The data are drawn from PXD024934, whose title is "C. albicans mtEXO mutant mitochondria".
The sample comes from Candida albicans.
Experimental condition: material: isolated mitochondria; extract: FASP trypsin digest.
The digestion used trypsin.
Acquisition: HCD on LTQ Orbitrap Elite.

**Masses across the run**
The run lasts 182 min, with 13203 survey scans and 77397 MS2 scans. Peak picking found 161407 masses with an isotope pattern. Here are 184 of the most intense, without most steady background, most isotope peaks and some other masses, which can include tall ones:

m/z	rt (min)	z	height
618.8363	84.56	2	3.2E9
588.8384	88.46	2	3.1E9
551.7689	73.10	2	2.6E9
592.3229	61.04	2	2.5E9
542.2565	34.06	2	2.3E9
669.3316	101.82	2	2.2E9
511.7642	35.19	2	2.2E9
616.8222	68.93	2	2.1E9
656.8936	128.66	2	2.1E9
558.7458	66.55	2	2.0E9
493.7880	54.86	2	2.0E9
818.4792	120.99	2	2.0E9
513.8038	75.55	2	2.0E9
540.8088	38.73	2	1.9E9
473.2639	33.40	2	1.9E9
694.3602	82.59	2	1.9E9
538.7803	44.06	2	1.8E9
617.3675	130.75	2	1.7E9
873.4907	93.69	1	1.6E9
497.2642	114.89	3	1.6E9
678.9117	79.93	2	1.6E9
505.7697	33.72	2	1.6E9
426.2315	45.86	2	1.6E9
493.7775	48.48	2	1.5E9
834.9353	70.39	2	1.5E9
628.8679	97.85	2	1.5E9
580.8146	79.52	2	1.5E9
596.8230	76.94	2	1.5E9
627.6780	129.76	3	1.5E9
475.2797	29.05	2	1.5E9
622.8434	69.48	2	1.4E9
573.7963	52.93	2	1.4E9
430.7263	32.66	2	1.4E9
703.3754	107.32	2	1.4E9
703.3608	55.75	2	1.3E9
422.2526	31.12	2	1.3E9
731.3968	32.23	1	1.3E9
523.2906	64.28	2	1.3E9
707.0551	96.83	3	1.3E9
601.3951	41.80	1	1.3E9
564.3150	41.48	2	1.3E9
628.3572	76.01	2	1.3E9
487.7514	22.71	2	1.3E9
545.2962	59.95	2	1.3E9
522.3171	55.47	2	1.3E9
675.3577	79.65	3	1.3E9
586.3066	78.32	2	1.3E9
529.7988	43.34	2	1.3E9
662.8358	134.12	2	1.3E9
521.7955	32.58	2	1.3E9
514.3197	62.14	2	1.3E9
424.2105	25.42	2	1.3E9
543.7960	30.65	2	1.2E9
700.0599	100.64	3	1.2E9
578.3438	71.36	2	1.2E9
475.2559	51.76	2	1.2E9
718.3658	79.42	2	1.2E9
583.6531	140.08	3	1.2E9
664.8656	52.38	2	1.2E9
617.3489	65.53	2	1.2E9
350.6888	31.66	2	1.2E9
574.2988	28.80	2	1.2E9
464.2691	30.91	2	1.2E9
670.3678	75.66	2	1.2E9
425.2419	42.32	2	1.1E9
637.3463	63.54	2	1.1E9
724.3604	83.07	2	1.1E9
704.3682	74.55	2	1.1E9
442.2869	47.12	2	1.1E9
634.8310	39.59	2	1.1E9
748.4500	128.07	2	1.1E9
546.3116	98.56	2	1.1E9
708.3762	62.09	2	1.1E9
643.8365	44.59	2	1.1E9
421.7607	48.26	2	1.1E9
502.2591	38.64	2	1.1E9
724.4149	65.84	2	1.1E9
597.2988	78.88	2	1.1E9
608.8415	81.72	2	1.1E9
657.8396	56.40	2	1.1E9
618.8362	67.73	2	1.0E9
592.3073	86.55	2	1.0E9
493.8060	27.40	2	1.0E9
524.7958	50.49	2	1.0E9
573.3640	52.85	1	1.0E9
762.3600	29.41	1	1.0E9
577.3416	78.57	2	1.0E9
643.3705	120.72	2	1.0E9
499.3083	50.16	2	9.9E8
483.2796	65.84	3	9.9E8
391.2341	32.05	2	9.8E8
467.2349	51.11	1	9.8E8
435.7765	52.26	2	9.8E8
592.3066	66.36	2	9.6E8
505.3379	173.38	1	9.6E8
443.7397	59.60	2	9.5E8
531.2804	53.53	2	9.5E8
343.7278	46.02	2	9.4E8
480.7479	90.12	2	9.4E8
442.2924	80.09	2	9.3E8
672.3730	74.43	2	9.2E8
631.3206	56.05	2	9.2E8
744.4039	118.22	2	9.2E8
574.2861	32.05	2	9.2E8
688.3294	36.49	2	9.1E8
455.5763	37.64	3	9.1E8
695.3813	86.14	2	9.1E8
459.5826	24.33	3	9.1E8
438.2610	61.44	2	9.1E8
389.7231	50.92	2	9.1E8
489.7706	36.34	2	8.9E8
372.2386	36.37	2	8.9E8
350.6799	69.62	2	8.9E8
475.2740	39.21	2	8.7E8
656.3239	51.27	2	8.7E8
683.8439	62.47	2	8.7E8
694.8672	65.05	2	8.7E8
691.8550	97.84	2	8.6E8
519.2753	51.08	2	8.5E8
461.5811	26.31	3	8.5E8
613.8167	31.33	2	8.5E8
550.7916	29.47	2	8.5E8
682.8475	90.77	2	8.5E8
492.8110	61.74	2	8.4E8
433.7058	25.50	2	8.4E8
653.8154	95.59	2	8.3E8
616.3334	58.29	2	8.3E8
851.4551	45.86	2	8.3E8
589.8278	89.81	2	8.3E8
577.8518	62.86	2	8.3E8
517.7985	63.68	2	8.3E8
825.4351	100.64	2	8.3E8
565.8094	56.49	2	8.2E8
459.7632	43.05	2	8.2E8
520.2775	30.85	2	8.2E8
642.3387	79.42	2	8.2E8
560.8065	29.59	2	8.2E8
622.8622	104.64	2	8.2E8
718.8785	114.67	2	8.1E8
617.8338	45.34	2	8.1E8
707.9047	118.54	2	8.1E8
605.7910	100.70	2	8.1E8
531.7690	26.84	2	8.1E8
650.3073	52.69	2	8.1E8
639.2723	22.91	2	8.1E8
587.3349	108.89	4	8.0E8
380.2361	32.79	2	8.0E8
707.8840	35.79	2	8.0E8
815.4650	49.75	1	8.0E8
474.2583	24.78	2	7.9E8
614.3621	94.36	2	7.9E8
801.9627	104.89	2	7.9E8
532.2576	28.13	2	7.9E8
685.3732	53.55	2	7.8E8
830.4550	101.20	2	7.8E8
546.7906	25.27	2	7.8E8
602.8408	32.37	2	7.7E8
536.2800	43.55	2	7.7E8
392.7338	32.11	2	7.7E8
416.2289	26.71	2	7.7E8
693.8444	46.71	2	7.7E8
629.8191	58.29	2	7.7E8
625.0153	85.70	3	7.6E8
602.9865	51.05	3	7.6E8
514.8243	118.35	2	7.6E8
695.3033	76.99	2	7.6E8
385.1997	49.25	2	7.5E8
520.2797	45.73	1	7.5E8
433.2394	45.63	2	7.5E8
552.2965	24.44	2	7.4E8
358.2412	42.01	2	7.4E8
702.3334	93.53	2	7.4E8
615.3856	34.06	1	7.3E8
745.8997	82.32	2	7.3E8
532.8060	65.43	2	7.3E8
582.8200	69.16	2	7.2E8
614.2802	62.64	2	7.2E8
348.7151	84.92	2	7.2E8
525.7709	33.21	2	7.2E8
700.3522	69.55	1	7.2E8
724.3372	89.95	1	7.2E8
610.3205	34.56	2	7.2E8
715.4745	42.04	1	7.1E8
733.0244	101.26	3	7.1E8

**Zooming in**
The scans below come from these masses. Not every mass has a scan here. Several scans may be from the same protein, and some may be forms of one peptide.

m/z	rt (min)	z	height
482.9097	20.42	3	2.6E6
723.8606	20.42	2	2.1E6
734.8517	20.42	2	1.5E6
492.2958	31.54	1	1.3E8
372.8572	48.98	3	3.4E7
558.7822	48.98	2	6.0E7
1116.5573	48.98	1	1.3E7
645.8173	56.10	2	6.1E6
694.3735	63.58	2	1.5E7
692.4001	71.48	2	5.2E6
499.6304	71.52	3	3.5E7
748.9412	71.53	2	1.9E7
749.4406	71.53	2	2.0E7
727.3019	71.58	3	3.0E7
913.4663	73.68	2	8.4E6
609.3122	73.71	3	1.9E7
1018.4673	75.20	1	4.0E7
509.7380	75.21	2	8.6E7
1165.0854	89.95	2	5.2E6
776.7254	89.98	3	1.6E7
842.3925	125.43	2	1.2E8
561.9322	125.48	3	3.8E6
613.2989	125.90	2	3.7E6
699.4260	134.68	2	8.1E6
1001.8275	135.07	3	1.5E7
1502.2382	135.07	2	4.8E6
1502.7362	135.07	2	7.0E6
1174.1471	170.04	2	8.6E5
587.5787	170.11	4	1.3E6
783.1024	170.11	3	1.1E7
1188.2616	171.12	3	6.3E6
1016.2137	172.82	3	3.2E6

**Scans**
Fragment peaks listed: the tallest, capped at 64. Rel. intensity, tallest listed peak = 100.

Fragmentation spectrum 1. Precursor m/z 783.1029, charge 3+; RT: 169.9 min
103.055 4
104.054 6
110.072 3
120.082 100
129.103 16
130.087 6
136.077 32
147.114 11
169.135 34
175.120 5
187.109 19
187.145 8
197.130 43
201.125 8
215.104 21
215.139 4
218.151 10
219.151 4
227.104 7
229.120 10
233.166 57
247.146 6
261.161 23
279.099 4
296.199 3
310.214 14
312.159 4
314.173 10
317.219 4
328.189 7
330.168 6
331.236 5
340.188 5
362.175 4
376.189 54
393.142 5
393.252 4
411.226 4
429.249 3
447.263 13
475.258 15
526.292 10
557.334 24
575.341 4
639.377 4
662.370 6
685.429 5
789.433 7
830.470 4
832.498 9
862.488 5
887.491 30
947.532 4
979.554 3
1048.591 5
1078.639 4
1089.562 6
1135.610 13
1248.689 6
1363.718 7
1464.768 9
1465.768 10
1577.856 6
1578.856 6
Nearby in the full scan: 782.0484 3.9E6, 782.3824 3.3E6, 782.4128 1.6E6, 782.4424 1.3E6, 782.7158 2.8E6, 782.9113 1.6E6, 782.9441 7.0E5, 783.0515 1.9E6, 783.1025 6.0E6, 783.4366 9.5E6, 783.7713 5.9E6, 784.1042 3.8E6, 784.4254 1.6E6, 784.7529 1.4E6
Ions assigned: 147.114 = y1+ +K; 218.151 = y2+ +A; 331.236 = y3+ +L; 557.334 = y5+ +PE; 685.429 = y6+ +K; 832.498 = y7+ +F; 947.532 = y8+ +D; 1135.610 = y10+ +ST; 1248.689 = y11+ +L; 1363.718 = y12+ +D; 1464.768 = y13+ +T; 1577.856 = y14+ +L; 789.433 = y14++; 887.491 = y16++ +PV; 261.161 = b2+ +FI; 376.189 = b3+ +D; 475.258 = b4+ +V; 129.103 = y1-H2O+; 130.087 = y1-NH3+; 201.125 = y2-NH3+; 233.166 = a2+; 447.263 = a4+; 169.135 = internal VP-CO; 187.109 = internal DV-CO; 187.145 = internal LT-CO; 197.130 = internal VP; 215.104 = internal DV; 215.139 = internal LT; 227.104 = internal PE; 229.120 = internal ID; 296.199 = internal VVP; 310.214 = internal PVL; 312.159 = internal LTD-H2O; 314.173 = internal DVV; 328.189 = internal IDV; 330.168 = internal LTD; 340.188 = internal PEL; 411.226 = internal DVVP; 526.292 = internal PVLTD; 639.377 = internal PVLTDL; 120.082 = imm(F); 1465.768 = y13+ 13C; 1578.856 = y14+ 13C
Top hit: FIDVVPVLTDLSTDFKPELAK (confidence 0.99)
From: Elf1p (ELF1, A0A1D8PTY4)

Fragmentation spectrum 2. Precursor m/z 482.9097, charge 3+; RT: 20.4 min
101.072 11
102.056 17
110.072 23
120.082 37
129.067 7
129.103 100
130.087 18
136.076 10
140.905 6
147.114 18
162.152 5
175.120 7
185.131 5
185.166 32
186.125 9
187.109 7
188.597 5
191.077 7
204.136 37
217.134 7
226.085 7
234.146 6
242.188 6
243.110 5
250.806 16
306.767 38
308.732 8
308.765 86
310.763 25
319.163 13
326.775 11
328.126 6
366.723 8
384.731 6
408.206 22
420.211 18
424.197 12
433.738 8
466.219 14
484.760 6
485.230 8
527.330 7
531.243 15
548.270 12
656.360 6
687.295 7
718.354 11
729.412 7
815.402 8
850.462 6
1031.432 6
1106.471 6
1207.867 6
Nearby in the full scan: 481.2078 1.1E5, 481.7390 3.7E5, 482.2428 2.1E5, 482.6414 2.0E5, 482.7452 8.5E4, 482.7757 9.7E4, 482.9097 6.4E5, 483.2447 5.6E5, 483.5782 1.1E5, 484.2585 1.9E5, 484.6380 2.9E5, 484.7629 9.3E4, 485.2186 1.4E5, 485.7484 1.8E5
Ions assigned: 147.114 = y1+ +K; 204.136 = y2+ +G; 319.163 = y3+ +D; 420.211 = y4+ +T; 548.270 = y5+ +Q; 1106.471 = y10+; 656.360 = b6+; 129.103 = y1-H2O+; 130.087 = y1-NH3+; 186.125 = y2-H2O+; 187.109 = y2-NH3+; 531.243 = y5-NH3+; 185.166 = a2+; 101.072 = imm(Q); 102.056 = imm(E)
Top hit: VLKDAENEQTDGK (confidence 0.99)
From: Elf1p (ELF1, A0A1D8PTY4)

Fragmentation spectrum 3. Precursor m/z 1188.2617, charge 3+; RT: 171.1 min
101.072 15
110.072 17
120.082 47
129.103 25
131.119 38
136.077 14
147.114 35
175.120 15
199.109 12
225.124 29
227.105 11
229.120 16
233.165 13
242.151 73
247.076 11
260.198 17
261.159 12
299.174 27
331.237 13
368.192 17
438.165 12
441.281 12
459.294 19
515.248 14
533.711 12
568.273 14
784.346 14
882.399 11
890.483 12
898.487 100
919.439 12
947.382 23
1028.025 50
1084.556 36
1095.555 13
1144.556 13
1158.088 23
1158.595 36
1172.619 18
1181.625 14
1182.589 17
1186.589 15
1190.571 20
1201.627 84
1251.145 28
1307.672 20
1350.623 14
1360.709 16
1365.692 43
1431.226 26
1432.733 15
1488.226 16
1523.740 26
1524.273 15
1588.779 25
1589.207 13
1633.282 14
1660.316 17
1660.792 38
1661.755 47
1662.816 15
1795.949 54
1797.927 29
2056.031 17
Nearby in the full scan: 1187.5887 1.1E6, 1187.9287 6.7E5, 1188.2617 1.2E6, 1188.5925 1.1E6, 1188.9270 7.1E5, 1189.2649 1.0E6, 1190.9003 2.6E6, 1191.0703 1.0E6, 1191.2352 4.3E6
Ions assigned: 147.114 = y1+ +K; 260.198 = y2+ +L; 331.237 = y3+ +A; 459.294 = y4+ +Q; 1172.619 = y10+; 1795.949 = y16+; 898.487 = y16++; 1028.025 = y19++ +GSD; 1084.556 = y20++ +I; 1158.088 = y21++ +F; 1201.627 = y22++ +S; 1251.145 = y23++ +V; 1307.672 = y24++ +L; 1488.226 = y27++ +DMD; 1523.740 = y28++ +A; 1660.316 = y31++ +GSE; 242.151 = b2+ +LQ; 299.174 = b3+ +G; 515.248 = b5+ +SE; 947.382 = b9+; 129.103 = y1-H2O+; 441.281 = y4-H2O+; 225.124 = b2-NH3+; 368.192 = b4-H2O+; 568.273 = b6-H2O+; 199.109 = internal PE-CO; 227.105 = internal PE; 229.120 = internal DL; 233.165 = internal FI-CO; 247.076 = internal DM; 261.159 = internal FI; 101.072 = imm(Q); 120.082 = imm(F); 1158.595 = y21++ 13C
Top hit: LQGSEADMDLVSFIGSDPELANVGREEIEQALK isolated at M+2 (confidence 0.99)
From: Elf1p (ELF1, A0A1D8PTY4)

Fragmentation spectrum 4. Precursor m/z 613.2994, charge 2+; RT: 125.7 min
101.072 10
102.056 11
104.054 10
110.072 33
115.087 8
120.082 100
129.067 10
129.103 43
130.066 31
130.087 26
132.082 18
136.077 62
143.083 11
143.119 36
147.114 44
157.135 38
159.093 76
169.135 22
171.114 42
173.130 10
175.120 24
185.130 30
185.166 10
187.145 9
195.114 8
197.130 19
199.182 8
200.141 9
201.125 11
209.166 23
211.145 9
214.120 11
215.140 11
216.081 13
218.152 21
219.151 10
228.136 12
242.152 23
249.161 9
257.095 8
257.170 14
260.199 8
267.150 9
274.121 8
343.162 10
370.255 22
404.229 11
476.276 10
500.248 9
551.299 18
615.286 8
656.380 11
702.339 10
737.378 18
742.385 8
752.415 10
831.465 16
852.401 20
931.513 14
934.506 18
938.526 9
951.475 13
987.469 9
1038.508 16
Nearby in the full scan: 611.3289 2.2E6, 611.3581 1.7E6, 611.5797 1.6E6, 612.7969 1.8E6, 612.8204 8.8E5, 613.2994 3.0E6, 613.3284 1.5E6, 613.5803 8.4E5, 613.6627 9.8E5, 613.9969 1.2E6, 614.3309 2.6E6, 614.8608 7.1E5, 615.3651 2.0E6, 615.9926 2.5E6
Ions assigned: 175.120 = y1+ +R; 404.229 = y4+ +ATG; 551.299 = y5+ +F; 737.378 = y6+ +W; 852.401 = y7+ +D; 951.475 = y8+ +V; 1038.508 = y9+ +S; 274.121 = b2+ +WS; 267.150 = y5-H2O++; 120.082 = imm(F); 159.093 = imm(W)
Top hit: WSVDWFATGR isolated at M+1 (confidence 0.98)
From: V-type proton ATPase subunit a (VPH1, Q59R99)

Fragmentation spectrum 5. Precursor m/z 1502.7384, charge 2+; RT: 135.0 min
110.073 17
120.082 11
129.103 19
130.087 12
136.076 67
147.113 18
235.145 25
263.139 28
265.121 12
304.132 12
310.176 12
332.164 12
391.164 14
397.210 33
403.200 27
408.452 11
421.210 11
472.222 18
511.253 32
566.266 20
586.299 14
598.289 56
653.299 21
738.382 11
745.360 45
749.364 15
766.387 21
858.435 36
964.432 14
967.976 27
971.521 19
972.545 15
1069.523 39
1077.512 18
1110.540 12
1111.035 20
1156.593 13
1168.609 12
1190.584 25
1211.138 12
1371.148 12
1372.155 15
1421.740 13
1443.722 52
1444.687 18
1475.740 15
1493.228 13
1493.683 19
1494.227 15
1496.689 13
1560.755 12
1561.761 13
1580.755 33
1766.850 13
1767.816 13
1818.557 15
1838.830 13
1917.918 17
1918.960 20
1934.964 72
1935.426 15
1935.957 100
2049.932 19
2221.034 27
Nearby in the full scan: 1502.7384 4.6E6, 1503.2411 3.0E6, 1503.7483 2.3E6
Ions assigned: 147.113 = y1+ +K; 310.176 = y2+ +Y; 397.210 = y3+ +S; 511.253 = y4+ +N; 598.289 = y5+ +S; 745.360 = y6+ +F; 858.435 = y7+ +L; 971.521 = y8+ +L; 1156.593 = y10+ +NA; 1443.722 = y13+ +GTE; 1580.755 = y14+ +H; 1766.850 = y15+ +W; 1934.964 = y17+ +PA; 967.976 = y17++; 1110.540 = y20++ +GLD; 1371.148 = y25++; 263.139 = b2+ +YV; 421.210 = b4+ +GT; 1069.523 = b10+; 1560.755 = b14+; 129.103 = y1-H2O+; 130.087 = y1-NH3+; 1917.918 = y17-NH3+; 403.200 = b4-H2O+; 566.266 = b5-H2O+; 653.299 = b6-H2O+; 766.387 = b7-H2O+; 235.145 = a2+; 1493.228 = p-H2O++; 265.121 = internal TY; 110.073 = imm(H); 120.082 = imm(F); 136.076 = imm(Y); 1111.035 = y20++ 13C; 1561.761 = b14+ 13C; 1935.957 = y17+ 13C
Top hit: YVGTYSIGLDPAWHGTENALLFSNSYK isolated at M+1 (confidence 0.99)
From: V-type proton ATPase subunit a (VPH1, Q59R99)

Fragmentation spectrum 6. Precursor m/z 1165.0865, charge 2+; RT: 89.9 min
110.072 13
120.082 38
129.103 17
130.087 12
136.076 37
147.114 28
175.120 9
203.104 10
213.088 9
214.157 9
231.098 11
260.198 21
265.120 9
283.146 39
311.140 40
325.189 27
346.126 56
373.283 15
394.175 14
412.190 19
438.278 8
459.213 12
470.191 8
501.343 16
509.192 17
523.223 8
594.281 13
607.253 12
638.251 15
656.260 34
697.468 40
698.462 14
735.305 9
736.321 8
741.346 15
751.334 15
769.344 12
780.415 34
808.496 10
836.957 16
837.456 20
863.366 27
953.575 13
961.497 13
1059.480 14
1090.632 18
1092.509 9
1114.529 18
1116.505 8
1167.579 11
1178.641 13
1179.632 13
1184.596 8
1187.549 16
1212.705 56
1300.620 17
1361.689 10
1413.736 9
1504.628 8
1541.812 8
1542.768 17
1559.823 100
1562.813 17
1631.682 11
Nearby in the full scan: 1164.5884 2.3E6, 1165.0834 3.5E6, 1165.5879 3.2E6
Ions assigned: 147.114 = y1+ +K; 260.198 = y2+ +L; 373.283 = y3+ +L; 501.343 = y4+ +Q; 697.468 = y6+ +PV; 953.575 = y8+ +QQ; 1090.632 = y9+ +H; 1559.823 = y13+; 780.415 = y13++; 836.957 = y14++ +I; 311.140 = b2+ +FY; 412.190 = b3+ +T; 656.260 = b5+ +ED; 769.344 = b6+ +I; 1631.682 = b13+; 129.103 = y1-H2O+; 130.087 = y1-NH3+; 808.496 = y7-NH3+; 1541.812 = y13-H2O+; 394.175 = b3-H2O+; 523.223 = b4-H2O+; 638.251 = b5-H2O+; 751.334 = b6-H2O+; 283.146 = a2+; 741.346 = a6+; 203.104 = internal TE-CO; 213.088 = internal PD; 231.098 = internal TE; 265.120 = internal YT; 325.189 = internal QPV; 346.126 = internal TED; 459.213 = internal TEDI; 470.191 = internal PDEQ; 509.192 = internal YTED; 607.253 = internal PDEQH; 735.305 = internal PDEQHQ; 110.072 = imm(H); 120.082 = imm(F); 136.076 = imm(Y); 837.456 = y14++ 13C
Top hit: FYTEDIPDEQHQQPVQLLK isolated at M+1 (confidence 0.99)
From: Elf1p (ELF1, A0A1D8PTY4)

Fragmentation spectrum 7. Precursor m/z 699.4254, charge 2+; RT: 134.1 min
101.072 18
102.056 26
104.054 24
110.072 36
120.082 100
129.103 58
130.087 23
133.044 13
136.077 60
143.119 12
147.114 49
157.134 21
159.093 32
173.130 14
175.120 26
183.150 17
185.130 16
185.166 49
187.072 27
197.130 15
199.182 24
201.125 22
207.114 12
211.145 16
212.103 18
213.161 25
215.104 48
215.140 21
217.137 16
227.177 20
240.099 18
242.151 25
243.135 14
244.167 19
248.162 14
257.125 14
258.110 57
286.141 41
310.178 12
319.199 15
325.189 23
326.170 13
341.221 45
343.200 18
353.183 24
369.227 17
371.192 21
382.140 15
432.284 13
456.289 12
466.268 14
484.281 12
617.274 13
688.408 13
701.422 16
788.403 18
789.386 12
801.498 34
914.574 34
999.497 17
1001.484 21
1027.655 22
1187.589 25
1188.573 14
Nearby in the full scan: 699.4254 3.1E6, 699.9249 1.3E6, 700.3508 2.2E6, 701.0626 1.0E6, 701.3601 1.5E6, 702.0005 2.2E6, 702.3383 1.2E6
Ions assigned: 147.114 = y1+ +K; 248.162 = y2+ +T; 319.199 = y3+ +A; 432.284 = y4+ +L; 688.408 = y6+ +QQ; 801.498 = y7+ +I; 914.574 = y8+ +I; 1027.655 = y9+ +L; 187.072 = b2+ +EG; 258.110 = b3+ +A; 371.192 = b4+ +L; 484.281 = b5+ +L; 129.103 = y1-H2O+; 130.087 = y1-NH3+; 240.099 = b3-H2O+; 353.183 = b4-H2O+; 466.268 = b5-H2O+; 102.056 = a1+; 343.200 = a4+; 242.151 = internal GAL; 101.072 = imm(Q)
Top hit: EGALLIIQQLATK (confidence 0.99)
From: Elf1p (ELF1, A0A1D8PTY4)

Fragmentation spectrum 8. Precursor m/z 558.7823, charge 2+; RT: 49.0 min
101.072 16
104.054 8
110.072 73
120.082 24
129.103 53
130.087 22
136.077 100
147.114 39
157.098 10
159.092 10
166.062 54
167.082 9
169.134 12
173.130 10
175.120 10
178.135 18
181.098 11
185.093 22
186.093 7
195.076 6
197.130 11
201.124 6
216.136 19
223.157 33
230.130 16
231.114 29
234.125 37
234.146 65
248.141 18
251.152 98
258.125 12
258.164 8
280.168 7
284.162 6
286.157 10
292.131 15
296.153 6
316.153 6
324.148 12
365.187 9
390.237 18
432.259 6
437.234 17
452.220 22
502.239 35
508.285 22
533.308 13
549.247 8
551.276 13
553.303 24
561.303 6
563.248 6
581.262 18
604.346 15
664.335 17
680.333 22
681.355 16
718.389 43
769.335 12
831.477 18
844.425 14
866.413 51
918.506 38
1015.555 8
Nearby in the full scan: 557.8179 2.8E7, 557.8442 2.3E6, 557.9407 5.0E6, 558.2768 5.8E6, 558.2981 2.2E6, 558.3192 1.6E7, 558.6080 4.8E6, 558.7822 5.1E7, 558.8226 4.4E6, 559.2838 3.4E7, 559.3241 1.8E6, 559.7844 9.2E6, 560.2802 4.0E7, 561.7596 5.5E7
Ions assigned: 147.114 = y1+ +K; 234.146 = y2+ +S; 365.187 = y3+ +M; 452.220 = y4+ +S; 581.262 = y5+ +E; 680.333 = y6+ +V; 866.413 = y7+ +W; 502.239 = y8++ +H; 251.152 = b2+ +LH; 437.234 = b3+ +W; 129.103 = y1-H2O+; 130.087 = y1-NH3+; 216.136 = y2-H2O+; 563.248 = y5-H2O+; 223.157 = a2+; 316.153 = internal VES; 104.054 = imm(M); 110.072 = imm(H); 159.092 = imm(W)
Top hit: LHWVESMSK (confidence 0.99)
From: V-type proton ATPase subunit a (VPH1, Q59R99)
Probable second peptide in the scan: VPSINATVASR, charge 2, m/z 557.82; its peaks: 175.120 = y1+; 197.130 = b2+; 284.162 = b3+; 432.259 = y4+; 533.308 = y5+; 604.346 = y6+; 718.389 = y7+; 831.477 = y8+; 918.506 = y9+; 1015.555 = y10+

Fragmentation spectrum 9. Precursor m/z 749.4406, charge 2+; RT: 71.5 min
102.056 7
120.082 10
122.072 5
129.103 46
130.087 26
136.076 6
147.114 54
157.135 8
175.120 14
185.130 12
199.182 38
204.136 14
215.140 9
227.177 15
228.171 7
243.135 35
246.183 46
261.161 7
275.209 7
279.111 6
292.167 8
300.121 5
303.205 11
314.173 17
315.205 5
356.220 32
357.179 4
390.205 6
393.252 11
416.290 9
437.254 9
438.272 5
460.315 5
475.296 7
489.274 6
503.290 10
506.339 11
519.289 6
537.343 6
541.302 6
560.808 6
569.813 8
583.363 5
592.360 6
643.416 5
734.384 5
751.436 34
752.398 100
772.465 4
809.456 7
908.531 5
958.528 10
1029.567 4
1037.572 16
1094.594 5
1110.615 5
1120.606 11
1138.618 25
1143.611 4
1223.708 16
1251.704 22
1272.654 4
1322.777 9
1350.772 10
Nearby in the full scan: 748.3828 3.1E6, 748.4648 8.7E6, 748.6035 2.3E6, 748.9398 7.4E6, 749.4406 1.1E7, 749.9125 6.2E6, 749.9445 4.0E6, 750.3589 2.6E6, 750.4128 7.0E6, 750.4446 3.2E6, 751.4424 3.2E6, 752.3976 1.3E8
Ions assigned: 147.114 = y1+ +K; 246.183 = y2+ +V; 460.315 = y4+ +TI; 592.360 = y10++; 185.130 = b2+ +IA; 314.173 = b3+ +E; 583.363 = b5+ +IR; 809.456 = b7+ +PE; 908.531 = b8+ +V; 1037.572 = b9+ +E; 519.289 = b9++; 1138.618 = b10+ +T; 569.813 = b10++; 1251.704 = b11+ +I; 1350.772 = b12+ +V; 129.103 = y1-H2O+; 130.087 = y1-NH3+; 228.171 = y2-H2O+; 1120.606 = b10-H2O+; 560.808 = b10-H2O++; 157.135 = a2+; 1223.708 = a11+; 1322.777 = a12+; 102.056 = imm(E)
Top hit: IAEIRPEVETIVK isolated at M+1 (confidence 0.99)
From: Elf1p (ELF1, A0A1D8PTY4)

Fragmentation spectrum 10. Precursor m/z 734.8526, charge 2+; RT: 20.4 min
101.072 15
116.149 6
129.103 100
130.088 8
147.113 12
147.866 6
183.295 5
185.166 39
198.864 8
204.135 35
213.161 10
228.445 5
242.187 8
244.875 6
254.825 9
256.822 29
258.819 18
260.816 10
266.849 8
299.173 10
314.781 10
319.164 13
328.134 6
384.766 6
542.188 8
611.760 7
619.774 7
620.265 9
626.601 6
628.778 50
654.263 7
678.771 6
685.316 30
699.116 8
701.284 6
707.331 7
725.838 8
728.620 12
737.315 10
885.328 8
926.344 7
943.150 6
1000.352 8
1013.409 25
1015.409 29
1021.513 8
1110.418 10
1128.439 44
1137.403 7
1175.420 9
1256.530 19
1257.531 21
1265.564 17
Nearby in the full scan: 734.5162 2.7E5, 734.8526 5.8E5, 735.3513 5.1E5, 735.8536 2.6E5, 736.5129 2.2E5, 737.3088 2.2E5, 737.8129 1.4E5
Relative to scan 2, the neutral mass is about 21.98 Da heavier. Recurring here: scan 2's y1+, y2+ and y3+. Shifted by that mass: that scan's y10+ to 1128.439.
Ions assigned: 147.113 = y1+ +K; 204.135 = y2+ +G; 319.164 = y3+ +D; 1013.409 = y9+; 1128.439 = y10+ +D; 1256.530 = y11+ +K; 628.778 = y11++; 685.316 = y12++ +L; 213.161 = b2+ +VL; 1265.564 = b11+; 129.103 = y1-H2O+; 130.088 = y1-NH3+; 1110.418 = y10-H2O+; 619.774 = y11-H2O++; 620.265 = y11-NH3++; 185.166 = a2+; 725.838 = p-H2O++; 242.187 = internal LK; 101.072 = imm(Q); 1257.531 = y11+ 13C
Top hit: VLKDAENEQTDGK with a sodium ion in place of a proton (+21.982 Da); the site is not settled (confidence 0.90)
From: Elf1p (ELF1, A0A1D8PTY4)

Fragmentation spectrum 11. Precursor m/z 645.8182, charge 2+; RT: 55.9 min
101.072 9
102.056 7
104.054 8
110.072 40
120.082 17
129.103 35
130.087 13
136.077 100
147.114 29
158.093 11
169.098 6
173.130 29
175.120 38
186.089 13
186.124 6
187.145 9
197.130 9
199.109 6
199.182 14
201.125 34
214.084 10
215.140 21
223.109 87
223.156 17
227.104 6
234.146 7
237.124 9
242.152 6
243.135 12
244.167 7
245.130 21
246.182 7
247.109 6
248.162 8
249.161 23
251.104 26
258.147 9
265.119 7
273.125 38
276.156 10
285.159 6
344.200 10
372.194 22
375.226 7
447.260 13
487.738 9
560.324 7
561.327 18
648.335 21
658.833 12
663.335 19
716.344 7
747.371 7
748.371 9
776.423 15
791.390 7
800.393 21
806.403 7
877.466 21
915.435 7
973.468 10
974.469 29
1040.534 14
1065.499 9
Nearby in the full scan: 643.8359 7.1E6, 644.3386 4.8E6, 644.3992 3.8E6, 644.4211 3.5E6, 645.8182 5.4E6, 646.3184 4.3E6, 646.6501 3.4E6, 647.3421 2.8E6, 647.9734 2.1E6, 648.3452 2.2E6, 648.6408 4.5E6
Ions assigned: 147.114 = y1+ +K; 246.182 = y2+ +V; 447.260 = y4+ +SN; 663.335 = y6+ +TD; 776.423 = y7+ +L; 877.466 = y8+ +T; 1040.534 = y9+ +Y; 251.104 = b2+ +SY; 129.103 = y1-H2O+; 130.087 = y1-NH3+; 223.109 = a2+; 136.077 = imm(Y)
Top hit: SYYTLTDSNVK (confidence 0.99)
From: Elf1p (ELF1, A0A1D8PTY4)

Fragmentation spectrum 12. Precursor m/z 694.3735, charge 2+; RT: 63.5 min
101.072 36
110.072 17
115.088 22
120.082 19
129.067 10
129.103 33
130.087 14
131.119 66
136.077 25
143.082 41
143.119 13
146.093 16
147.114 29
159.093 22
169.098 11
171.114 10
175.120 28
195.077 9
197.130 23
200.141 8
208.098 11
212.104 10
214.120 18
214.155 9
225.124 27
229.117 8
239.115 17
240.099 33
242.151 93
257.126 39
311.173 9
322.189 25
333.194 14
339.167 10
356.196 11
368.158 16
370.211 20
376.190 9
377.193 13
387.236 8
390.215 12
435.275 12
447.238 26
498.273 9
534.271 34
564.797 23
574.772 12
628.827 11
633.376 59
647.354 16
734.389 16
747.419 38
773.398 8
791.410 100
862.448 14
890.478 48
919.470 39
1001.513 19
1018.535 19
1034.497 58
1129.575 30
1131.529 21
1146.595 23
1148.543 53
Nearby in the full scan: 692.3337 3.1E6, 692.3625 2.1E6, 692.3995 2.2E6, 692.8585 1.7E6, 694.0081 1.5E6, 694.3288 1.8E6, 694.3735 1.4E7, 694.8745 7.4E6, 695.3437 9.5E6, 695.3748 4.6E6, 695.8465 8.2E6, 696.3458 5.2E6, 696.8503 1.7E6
Ions assigned: 147.114 = y1+ +K; 333.194 = y2+ +W; 390.215 = y3+ +G; 447.238 = y4+ +G; 534.271 = y5+ +S; 647.354 = y6+ +L; 734.389 = y7+ +S; 791.410 = y8+ +G; 890.478 = y9+ +V; 1018.535 = y10+ +Q; 1146.595 = y11+ +Q; 242.151 = b2+ +LQ; 370.211 = b3+ +Q; 498.273 = b4+ +Q; 129.103 = y1-H2O+; 130.087 = y1-NH3+; 773.398 = y8-H2O+; 1001.513 = y10-NH3+; 1129.575 = y11-NH3+; 564.797 = y11-H2O++; 628.827 = y12-H2O++; 225.124 = b2-NH3+; 214.155 = a2+; 257.126 = internal QQ; 356.196 = internal QQV; 101.072 = imm(Q); 159.093 = imm(W)
Top hit: LQQQVGSLSGGWK (confidence 0.99)
From: Elf1p (ELF1, A0A1D8PTY4)

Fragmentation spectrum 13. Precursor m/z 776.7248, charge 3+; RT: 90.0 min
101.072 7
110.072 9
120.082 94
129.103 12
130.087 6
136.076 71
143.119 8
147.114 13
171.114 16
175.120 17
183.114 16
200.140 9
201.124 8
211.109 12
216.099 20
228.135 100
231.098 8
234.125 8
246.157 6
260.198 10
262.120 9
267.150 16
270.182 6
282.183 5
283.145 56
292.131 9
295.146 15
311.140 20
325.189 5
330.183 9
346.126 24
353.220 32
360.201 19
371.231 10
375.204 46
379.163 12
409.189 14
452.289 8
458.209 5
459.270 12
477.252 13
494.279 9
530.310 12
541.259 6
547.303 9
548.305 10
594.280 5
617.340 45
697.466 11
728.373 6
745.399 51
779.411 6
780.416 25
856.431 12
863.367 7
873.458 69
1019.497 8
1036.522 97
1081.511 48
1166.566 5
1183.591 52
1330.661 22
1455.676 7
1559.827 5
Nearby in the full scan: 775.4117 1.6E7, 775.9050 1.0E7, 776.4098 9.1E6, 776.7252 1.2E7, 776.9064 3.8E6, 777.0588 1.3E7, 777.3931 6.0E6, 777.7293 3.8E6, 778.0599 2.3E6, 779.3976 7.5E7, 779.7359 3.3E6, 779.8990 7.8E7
Ions assigned: 147.114 = y1+ +K; 260.198 = y2+ +L; 697.466 = y6+; 1559.827 = y13+; 780.416 = y13++; 311.140 = b2+ +FY; 129.103 = y1-H2O+; 130.087 = y1-NH3+; 283.145 = a2+; 325.189 = internal QPV; 346.126 = internal TED; 101.072 = imm(Q); 110.072 = imm(H); 120.082 = imm(F); 136.076 = imm(Y)
Top hit: FYTEDIPDEQHQQPVQLLK (confidence 0.90)
From: Elf1p (ELF1, A0A1D8PTY4)

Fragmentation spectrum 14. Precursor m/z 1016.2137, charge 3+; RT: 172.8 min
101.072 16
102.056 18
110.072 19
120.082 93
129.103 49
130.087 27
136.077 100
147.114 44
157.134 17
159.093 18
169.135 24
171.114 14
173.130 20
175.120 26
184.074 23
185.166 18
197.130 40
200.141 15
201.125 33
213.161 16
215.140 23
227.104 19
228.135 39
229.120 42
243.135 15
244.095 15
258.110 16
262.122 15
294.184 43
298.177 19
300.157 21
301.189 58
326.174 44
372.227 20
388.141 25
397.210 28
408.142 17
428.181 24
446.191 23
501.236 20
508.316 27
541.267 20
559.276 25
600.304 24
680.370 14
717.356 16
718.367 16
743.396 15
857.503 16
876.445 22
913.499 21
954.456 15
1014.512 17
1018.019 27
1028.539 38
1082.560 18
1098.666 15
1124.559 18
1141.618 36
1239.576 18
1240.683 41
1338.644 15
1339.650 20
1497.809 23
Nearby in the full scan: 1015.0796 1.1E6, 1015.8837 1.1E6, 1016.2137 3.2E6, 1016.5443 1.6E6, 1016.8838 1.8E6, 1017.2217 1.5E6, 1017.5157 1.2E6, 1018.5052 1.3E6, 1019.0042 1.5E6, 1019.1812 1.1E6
Ions assigned: 147.114 = y1+ +K; 294.184 = y2+ +F; 508.316 = y4+ +TI; 913.499 = y7+ +EYL; 1028.539 = y8+ +D; 1141.618 = y9+ +L; 1240.683 = y10+ +V; 1497.809 = y13+ +GSI; 446.191 = b5+; 559.276 = b6+ +L; 876.445 = b9+ +FGI; 129.103 = y1-H2O+; 130.087 = y1-NH3+; 428.181 = b5-H2O+; 541.267 = b6-H2O+; 300.157 = internal DAL; 326.174 = internal PVE; 397.210 = internal PVEA; 408.142 = internal DEY; 102.056 = imm(E); 120.082 = imm(F); 136.077 = imm(Y)
Top hit: SATDALFGIYPVEALGSIVLDEYLTIFK isolated at M+1 (confidence 0.90)
From: Elf1p (ELF1, A0A1D8PTY4)

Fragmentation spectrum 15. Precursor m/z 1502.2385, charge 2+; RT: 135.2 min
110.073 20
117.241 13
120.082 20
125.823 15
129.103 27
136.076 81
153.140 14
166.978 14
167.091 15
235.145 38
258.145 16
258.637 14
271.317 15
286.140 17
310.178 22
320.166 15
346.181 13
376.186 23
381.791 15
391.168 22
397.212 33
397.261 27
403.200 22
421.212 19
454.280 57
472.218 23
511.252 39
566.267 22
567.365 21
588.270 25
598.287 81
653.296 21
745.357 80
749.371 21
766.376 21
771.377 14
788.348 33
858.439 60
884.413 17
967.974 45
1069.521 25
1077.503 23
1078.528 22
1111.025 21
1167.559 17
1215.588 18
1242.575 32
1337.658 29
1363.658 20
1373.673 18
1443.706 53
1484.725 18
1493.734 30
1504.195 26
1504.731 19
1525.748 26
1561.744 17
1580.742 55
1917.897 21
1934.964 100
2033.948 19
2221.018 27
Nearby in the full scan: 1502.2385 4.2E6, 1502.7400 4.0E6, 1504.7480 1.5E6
Ions assigned: 310.178 = y2+ +YK; 397.212 = y3+ +S; 511.252 = y4+ +N; 598.287 = y5+ +S; 745.357 = y6+ +F; 858.439 = y7+ +L; 1443.706 = y13+; 1580.742 = y14+ +H; 1934.964 = y17+ +PAW; 967.974 = y17++; 320.166 = b3+ +YVG; 421.212 = b4+ +T; 1069.521 = b10+; 129.103 = y1-H2O+; 1917.897 = y17-NH3+; 403.200 = b4-H2O+; 566.267 = b5-H2O+; 653.296 = b6-H2O+; 766.376 = b7-H2O+; 235.145 = a2+; 1493.734 = p-NH3++; 258.145 = internal VGT; 286.140 = internal GLD; 110.073 = imm(H); 120.082 = imm(F); 136.076 = imm(Y)
Top hit: YVGTYSIGLDPAWHGTENALLFSNSYK (confidence 0.90)
From: V-type proton ATPase subunit a (VPH1, Q59R99)

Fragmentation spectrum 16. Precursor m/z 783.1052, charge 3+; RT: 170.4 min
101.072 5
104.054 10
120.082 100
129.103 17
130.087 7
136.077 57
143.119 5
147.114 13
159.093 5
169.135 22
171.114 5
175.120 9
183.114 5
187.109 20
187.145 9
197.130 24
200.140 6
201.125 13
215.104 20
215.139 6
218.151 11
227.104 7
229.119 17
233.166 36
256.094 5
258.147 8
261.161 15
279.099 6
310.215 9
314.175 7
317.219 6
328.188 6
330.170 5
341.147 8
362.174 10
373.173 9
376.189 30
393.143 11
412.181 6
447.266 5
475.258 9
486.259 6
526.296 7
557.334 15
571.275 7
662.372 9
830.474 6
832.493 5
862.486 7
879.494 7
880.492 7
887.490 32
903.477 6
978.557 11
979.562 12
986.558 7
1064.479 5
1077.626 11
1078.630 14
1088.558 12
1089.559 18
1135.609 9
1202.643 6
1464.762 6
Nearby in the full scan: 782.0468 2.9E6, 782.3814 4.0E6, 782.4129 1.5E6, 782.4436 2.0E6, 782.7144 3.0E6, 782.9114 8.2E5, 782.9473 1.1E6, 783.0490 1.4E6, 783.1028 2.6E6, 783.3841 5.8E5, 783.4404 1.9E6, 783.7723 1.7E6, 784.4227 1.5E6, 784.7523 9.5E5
Same precursor as scan 1. The peaks in common include that scan's b4+, y1+, y2+, y5+, y7+, y10+, y13+ and y16++.
Ions assigned: 147.114 = y1+ +K; 218.151 = y2+ +A; 557.334 = y5+ +PEL; 832.493 = y7+ +FK; 1135.609 = y10+ +STD; 1464.762 = y13+ +TDL; 887.490 = y16++ +PVL; 986.558 = y18++ +VV; 261.161 = b2+ +FI; 376.189 = b3+ +D; 475.258 = b4+ +V; 129.103 = y1-H2O+; 130.087 = y1-NH3+; 200.140 = y2-H2O+; 201.125 = y2-NH3+; 233.166 = a2+; 447.266 = a4+; 310.215 = internal PVL; 314.175 = internal DVV; 328.188 = internal IDV; 120.082 = imm(F)
Top hit: FIDVVPVLTDLSTDFKPELAK (confidence 0.99)
From: Elf1p (ELF1, A0A1D8PTY4)
Probable second peptide in the scan: IDTGVVVELTEFLK, charge 2, m/z 781.94; its peaks: 229.119 = b2+; 330.170 = b3+; 486.259 = b5+; 978.557 = y8+; 1077.626 = y9+

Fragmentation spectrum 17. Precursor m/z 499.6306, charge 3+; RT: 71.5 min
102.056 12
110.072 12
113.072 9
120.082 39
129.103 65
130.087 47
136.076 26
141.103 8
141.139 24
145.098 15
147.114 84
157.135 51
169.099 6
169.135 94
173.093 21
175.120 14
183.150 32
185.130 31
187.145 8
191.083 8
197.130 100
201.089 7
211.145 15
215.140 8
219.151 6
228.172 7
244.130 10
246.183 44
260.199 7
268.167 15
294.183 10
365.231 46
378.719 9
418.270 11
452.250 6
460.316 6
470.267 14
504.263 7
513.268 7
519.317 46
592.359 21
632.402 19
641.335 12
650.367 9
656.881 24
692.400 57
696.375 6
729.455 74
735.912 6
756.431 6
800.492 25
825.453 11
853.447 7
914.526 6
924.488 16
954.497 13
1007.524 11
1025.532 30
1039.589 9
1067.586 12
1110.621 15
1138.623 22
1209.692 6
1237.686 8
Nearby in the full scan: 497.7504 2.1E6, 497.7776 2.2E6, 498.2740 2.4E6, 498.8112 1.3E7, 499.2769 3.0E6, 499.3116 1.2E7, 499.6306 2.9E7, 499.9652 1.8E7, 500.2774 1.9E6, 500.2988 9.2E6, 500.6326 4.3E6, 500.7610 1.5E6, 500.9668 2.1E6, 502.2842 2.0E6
Ions assigned: 147.114 = y1+ +K; 246.183 = y2+ +V; 460.316 = y4+ +TI; 914.526 = y8+; 592.359 = y10++ +IR; 656.881 = y11++ +E; 692.400 = y12++ +A; 185.130 = b2+ +IA; 1138.623 = b10+; 129.103 = y1-H2O+; 130.087 = y1-NH3+; 228.172 = y2-H2O+; 157.135 = a2+; 1110.621 = a10+; 102.056 = imm(E)
Top hit: IAEIRPEVETIVK (confidence 0.99)
From: Elf1p (ELF1, A0A1D8PTY4)

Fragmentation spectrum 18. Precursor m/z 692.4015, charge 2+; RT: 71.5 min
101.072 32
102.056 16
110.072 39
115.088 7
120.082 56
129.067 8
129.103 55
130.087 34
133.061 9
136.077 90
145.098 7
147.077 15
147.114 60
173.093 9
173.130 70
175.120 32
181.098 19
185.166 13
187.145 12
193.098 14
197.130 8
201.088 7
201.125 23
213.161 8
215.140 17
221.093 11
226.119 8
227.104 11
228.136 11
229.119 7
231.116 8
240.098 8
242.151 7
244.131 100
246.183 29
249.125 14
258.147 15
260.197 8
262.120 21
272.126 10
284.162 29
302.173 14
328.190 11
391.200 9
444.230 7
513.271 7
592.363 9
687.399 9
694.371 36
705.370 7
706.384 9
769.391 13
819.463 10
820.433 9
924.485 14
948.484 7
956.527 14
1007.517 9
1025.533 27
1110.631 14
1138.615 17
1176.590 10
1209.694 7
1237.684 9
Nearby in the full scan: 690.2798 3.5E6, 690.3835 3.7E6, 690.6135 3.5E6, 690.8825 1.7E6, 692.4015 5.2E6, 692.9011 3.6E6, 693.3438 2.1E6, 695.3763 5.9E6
Relative to scan 17, the neutral mass is about 113.08 Da lighter. Shared peaks include that scan's y1+, y2+ and y10++. Moved by the same mass: scan 17's b10+ to 1025.533 (b9+ here).
Ions assigned: 147.114 = y1+ +K; 246.183 = y2+ +V; 592.363 = y10++; 201.088 = b2+ +AE; 924.485 = b8+; 1025.533 = b9+ +T; 513.271 = b9++; 1138.615 = b10+ +I; 1237.684 = b11+ +V; 129.103 = y1-H2O+; 130.087 = y1-NH3+; 1007.517 = b9-H2O+; 173.093 = a2+; 1209.694 = a11+; 102.056 = imm(E)
Top hit: AEIRPEVETIVK (confidence 0.75)
From: Elf1p (ELF1, A0A1D8PTY4), if the peptide is right

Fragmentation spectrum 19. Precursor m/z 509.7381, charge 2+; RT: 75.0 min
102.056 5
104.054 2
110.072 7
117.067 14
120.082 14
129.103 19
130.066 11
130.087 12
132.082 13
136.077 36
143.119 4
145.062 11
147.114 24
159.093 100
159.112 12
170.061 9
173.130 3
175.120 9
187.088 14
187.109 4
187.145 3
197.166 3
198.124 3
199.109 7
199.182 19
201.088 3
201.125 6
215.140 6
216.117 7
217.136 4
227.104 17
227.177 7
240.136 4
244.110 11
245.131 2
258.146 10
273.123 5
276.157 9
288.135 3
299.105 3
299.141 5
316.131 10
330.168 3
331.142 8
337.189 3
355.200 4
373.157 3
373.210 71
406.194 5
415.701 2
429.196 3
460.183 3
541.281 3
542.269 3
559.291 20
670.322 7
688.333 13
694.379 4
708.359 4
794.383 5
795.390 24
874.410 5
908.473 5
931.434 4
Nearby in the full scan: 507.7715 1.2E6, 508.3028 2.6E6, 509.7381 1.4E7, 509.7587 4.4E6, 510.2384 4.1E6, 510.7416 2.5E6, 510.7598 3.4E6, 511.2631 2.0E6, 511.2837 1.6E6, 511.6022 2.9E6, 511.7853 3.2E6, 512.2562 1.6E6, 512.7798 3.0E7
Ions assigned: 147.114 = y1+ +K; 276.157 = y2+ +E; 373.210 = y3+ +P; 559.291 = y4+ +W; 688.333 = y5+ +E; 874.410 = y6+ +W; 931.434 = y7+ +G; 145.062 = b2+ +SG; 331.142 = b3+ +W; 460.183 = b4+ +E; 129.103 = y1-H2O+; 130.087 = y1-NH3+; 258.146 = y2-H2O+; 355.200 = y3-H2O+; 541.281 = y4-H2O+; 542.269 = y4-NH3+; 670.322 = y5-H2O+; 429.196 = y6-NH3++; 117.067 = a2+; 199.109 = internal PE-CO; 227.104 = internal PE; 244.110 = internal GW; 288.135 = internal WE-CO; 316.131 = internal WE; 102.056 = imm(E); 159.093 = imm(W)
Top hit: SGWEWPEK (confidence 0.99)
From: V-type proton ATPase subunit a (VPH1, Q59R99)

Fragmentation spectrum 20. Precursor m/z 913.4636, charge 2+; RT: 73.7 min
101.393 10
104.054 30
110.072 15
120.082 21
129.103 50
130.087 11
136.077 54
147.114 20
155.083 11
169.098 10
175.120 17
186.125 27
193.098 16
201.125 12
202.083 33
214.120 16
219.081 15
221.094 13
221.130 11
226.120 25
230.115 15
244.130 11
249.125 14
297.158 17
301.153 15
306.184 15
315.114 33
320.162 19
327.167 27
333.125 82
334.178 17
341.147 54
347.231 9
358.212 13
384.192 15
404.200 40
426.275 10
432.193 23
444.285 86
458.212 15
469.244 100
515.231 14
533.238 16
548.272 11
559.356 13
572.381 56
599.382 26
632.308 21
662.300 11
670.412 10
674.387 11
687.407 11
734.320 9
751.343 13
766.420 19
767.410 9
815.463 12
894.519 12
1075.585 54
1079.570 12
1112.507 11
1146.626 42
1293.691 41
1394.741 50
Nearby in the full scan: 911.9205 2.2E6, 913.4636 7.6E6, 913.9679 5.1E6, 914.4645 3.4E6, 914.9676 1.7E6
Ions assigned: 147.114 = y1+ +K; 347.231 = y3+ +SL; 444.285 = y4+ +P; 572.381 = y5+ +K; 687.407 = y6+ +D; 815.463 = y8+ +GA; 1075.585 = y10+ +YP; 1146.626 = y11+ +A; 1293.691 = y12+ +F; 1394.741 = y13+ +T; 219.081 = b2+ +MS; 333.125 = b3+ +N; 432.193 = b4+ +V; 533.238 = b5+ +T; 751.343 = b7+ +FA; 129.103 = y1-H2O+; 130.087 = y1-NH3+; 426.275 = y4-H2O+; 315.114 = b3-H2O+; 515.231 = b5-H2O+; 662.300 = b6-H2O+; 734.320 = b7-NH3+; 404.200 = a4+; 155.083 = internal PG; 186.125 = internal NV-CO; 201.125 = internal VT; 202.083 = internal SN; 214.120 = internal NV; 221.130 = internal TF-CO; 226.120 = internal PGA; 244.130 = internal DK; 249.125 = internal TF; 301.153 = internal SNV; 320.162 = internal TFA; 341.147 = internal PGAD; 469.244 = internal PGADK; 104.054 = imm(M); 120.082 = imm(F); 136.077 = imm(Y)
Top hit: MSNVTFAYPGADKPSLK (confidence 0.99)
From: Elf1p (ELF1, A0A1D8PTY4)

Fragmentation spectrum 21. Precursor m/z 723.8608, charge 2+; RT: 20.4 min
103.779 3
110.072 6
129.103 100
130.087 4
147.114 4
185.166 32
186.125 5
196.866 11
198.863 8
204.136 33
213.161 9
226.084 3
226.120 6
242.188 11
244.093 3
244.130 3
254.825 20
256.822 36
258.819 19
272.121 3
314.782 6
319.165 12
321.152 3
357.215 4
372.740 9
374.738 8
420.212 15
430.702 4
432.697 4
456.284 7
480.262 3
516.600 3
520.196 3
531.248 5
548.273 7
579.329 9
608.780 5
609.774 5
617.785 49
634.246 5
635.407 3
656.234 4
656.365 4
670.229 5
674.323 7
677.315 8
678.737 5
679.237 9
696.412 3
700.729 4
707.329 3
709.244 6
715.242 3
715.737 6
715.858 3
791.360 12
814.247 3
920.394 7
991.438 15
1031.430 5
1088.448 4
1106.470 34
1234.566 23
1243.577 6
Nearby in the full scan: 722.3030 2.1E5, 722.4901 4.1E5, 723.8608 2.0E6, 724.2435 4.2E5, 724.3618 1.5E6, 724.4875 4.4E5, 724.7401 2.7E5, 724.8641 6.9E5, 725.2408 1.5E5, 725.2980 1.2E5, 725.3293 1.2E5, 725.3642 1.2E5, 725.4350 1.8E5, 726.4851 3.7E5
Same neutral mass as scan 2, in a different charge state and at about the same time. Shared peaks include scan 2's b6+, y1+, y2+, y3+, y4+, y5+ and y10+.
Ions assigned: 147.114 = y1+ +K; 204.136 = y2+ +G; 319.165 = y3+ +D; 420.212 = y4+ +T; 548.273 = y5+ +Q; 677.315 = y6+ +E; 791.360 = y7+ +N; 920.394 = y8+ +E; 991.438 = y9+ +A; 1106.470 = y10+ +D; 1234.566 = y11+ +K; 617.785 = y11++; 674.323 = y12++ +L; 213.161 = b2+ +VL; 456.284 = b4+ +KD; 656.365 = b6+ +AE; 1243.577 = b11+; 129.103 = y1-H2O+; 130.087 = y1-NH3+; 186.125 = y2-H2O+; 531.248 = y5-NH3+; 1088.448 = y10-H2O+; 608.780 = y11-H2O++; 185.166 = a2+; 226.084 = internal EN-H2O; 242.188 = internal LK; 244.093 = internal EN; 244.130 = internal KD; 357.215 = internal LKD
Top hit: VLKDAENEQTDGK (confidence 0.99)
From: Elf1p (ELF1, A0A1D8PTY4)

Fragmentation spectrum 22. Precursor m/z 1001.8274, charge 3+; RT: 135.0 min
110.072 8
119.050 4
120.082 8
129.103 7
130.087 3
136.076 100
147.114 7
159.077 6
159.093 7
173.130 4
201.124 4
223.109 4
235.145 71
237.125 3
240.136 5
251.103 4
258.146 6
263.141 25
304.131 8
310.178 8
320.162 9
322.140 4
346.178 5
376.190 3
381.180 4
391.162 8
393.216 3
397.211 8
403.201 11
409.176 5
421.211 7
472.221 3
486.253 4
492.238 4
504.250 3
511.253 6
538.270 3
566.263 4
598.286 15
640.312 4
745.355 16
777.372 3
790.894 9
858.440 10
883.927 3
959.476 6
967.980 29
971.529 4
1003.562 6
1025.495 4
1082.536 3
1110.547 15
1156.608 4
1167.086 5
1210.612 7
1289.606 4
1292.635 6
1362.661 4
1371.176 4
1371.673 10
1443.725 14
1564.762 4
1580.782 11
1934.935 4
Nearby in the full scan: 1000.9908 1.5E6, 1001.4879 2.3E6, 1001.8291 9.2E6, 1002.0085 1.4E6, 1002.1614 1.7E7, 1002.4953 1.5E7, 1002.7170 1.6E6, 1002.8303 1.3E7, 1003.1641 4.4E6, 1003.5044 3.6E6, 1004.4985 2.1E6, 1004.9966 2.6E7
Same neutral mass as scan 15, at another charge and at about the same time. The peaks in common include that scan's y3+, y4+, y5+, y6+, y7+, y13+, y17+ and y17++.
Ions assigned: 147.114 = y1+ +K; 310.178 = y2+ +Y; 397.211 = y3+ +S; 511.253 = y4+ +N; 598.286 = y5+ +S; 745.355 = y6+ +F; 858.440 = y7+ +L; 971.529 = y8+ +L; 1156.608 = y10+ +NA; 1443.725 = y13+ +GTE; 1580.782 = y14+ +H; 790.894 = y14++; 883.927 = y15++ +W; 1934.935 = y17+ +PA; 967.980 = y17++; 1025.495 = y18++ +D; 1110.547 = y20++ +GL; 1167.086 = y21++ +I; 1210.612 = y22++ +S; 1371.176 = y25++ +GTY; 263.141 = b2+ +YV; 320.162 = b3+ +G; 421.211 = b4+ +T; 129.103 = y1-H2O+; 130.087 = y1-NH3+; 1362.661 = y25-NH3++; 403.201 = b4-H2O+; 566.263 = b5-H2O+; 235.145 = a2+; 393.216 = a4+; 159.077 = internal GT; 173.130 = internal SI-CO; 201.124 = internal SI; 223.109 = internal YS-CO; 240.136 = internal VGT-H2O; 251.103 = internal YS; 258.146 = internal VGT; 304.131 = internal GTY-H2O; 322.140 = internal GTY; 409.176 = internal GTYS; 492.238 = internal PAWH; 110.072 = imm(H); 120.082 = imm(F); 136.076 = imm(Y); 159.093 = imm(W); 1371.673 = y25++ 13C
Top hit: YVGTYSIGLDPAWHGTENALLFSNSYK (confidence 0.99)
From: V-type proton ATPase subunit a (VPH1, Q59R99)

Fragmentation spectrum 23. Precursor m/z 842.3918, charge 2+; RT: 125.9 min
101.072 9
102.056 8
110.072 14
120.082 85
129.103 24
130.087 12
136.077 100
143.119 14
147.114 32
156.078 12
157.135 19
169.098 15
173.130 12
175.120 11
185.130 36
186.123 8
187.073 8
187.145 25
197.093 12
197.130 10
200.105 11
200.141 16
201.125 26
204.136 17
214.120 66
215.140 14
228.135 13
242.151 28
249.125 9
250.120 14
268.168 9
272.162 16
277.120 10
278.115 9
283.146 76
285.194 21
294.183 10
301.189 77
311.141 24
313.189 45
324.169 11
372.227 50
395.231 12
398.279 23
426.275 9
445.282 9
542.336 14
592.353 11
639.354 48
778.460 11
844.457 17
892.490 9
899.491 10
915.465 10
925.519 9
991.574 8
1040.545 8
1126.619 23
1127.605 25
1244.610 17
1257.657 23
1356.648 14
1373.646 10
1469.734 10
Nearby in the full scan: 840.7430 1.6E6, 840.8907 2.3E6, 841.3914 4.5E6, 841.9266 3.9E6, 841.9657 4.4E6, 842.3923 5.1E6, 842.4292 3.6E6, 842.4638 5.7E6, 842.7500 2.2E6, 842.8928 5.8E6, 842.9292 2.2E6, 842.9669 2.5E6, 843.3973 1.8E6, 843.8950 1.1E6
Ions assigned: 147.114 = y1+ +K; 294.183 = y2+ +F; 395.231 = y3+ +T; 639.354 = y5+ +PF; 915.465 = y7+ +FE; 1244.610 = y12+; 1373.646 = y13+ +E; 311.141 = b2+ +YF; 129.103 = y1-H2O+; 130.087 = y1-NH3+; 283.146 = a2+; 102.056 = imm(E); 120.082 = imm(F); 136.077 = imm(Y)
Top hit: YFEGGGSAFEPFTFK (confidence 0.99)
From: V-type proton ATPase subunit a (VPH1, Q59R99)
Probable second peptide in the scan: LAAGIMGGIDELGIAPGK, charge 2, m/z 841.97; its peaks: 185.130 = b2+; 204.136 = y2+; 301.189 = y3+; 313.189 = b4+; 372.227 = y4+; 426.275 = b5+; 542.336 = y6+; 899.491 = y9+; 1126.619 = y12+; 1257.657 = y13+

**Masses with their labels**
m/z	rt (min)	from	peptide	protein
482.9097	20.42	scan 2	VLKDAENEQTDGK	ELF1
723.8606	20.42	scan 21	VLKDAENEQTDGK	ELF1
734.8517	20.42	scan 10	VLKDAENEQTDGK and a sodium ion in place of a proton (+21.982 Da), position not fixed by the fragments	ELF1
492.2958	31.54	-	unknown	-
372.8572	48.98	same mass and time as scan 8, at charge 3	LHWVESMSK	VPH1
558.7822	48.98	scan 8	LHWVESMSK	VPH1
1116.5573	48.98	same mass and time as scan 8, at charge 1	LHWVESMSK	VPH1
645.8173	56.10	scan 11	SYYTLTDSNVK	ELF1
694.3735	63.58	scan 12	LQQQVGSLSGGWK	ELF1
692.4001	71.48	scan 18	AEIRPEVETIVK (uncertain)	ELF1, if the peptide is right
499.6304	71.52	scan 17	IAEIRPEVETIVK	ELF1
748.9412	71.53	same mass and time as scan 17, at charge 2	IAEIRPEVETIVK	ELF1
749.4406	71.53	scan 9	IAEIRPEVETIVK isolated at M+1	ELF1
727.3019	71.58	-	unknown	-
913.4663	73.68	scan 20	MSNVTFAYPGADKPSLK	ELF1
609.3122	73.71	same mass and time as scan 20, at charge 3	MSNVTFAYPGADKPSLK	ELF1
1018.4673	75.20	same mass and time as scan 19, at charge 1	SGWEWPEK	VPH1
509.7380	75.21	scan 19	SGWEWPEK	VPH1
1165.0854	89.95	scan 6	FYTEDIPDEQHQQPVQLLK isolated at M+1	ELF1
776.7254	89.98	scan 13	FYTEDIPDEQHQQPVQLLK	ELF1
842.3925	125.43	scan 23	YFEGGGSAFEPFTFK	VPH1
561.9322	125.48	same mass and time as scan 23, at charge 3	YFEGGGSAFEPFTFK	VPH1
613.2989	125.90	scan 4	WSVDWFATGR isolated at M+1	VPH1
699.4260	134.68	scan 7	EGALLIIQQLATK	ELF1
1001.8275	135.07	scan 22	YVGTYSIGLDPAWHGTENALLFSNSYK	VPH1
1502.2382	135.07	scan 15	YVGTYSIGLDPAWHGTENALLFSNSYK	VPH1
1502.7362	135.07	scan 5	YVGTYSIGLDPAWHGTENALLFSNSYK isolated at M+1	VPH1
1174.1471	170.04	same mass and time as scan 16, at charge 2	FIDVVPVLTDLSTDFKPELAK	ELF1
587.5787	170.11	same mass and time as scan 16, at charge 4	FIDVVPVLTDLSTDFKPELAK	ELF1
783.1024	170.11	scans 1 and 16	FIDVVPVLTDLSTDFKPELAK	ELF1
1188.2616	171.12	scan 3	LQGSEADMDLVSFIGSDPELANVGREEIEQALK isolated at M+2	ELF1
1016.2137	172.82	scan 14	SATDALFGIYPVEALGSIVLDEYLTIFK isolated at M+1	ELF1

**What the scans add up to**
- Scans 1, 2, 3, 6, 7, 9, 10, 11, 12, 13, 14, 16, 17, 20 and 21: 10 peptides of Elf1p (ELF1, A0A1D8PTY4). These scans cover residues 156-168, 202-214, 249-276, 307-327, 457-469, 482-500, 635-667, 676-688, 777-787 and 809-825 of its 1195 residues. Scan 18 may belong here too.
- Scans 4, 5, 8, 15, 19, 22 and 23: 5 peptides of V-type proton ATPase subunit a (VPH1, Q59R99). These scans cover residues 486-493, 504-530, 588-597 and 791-814 of its 821 residues.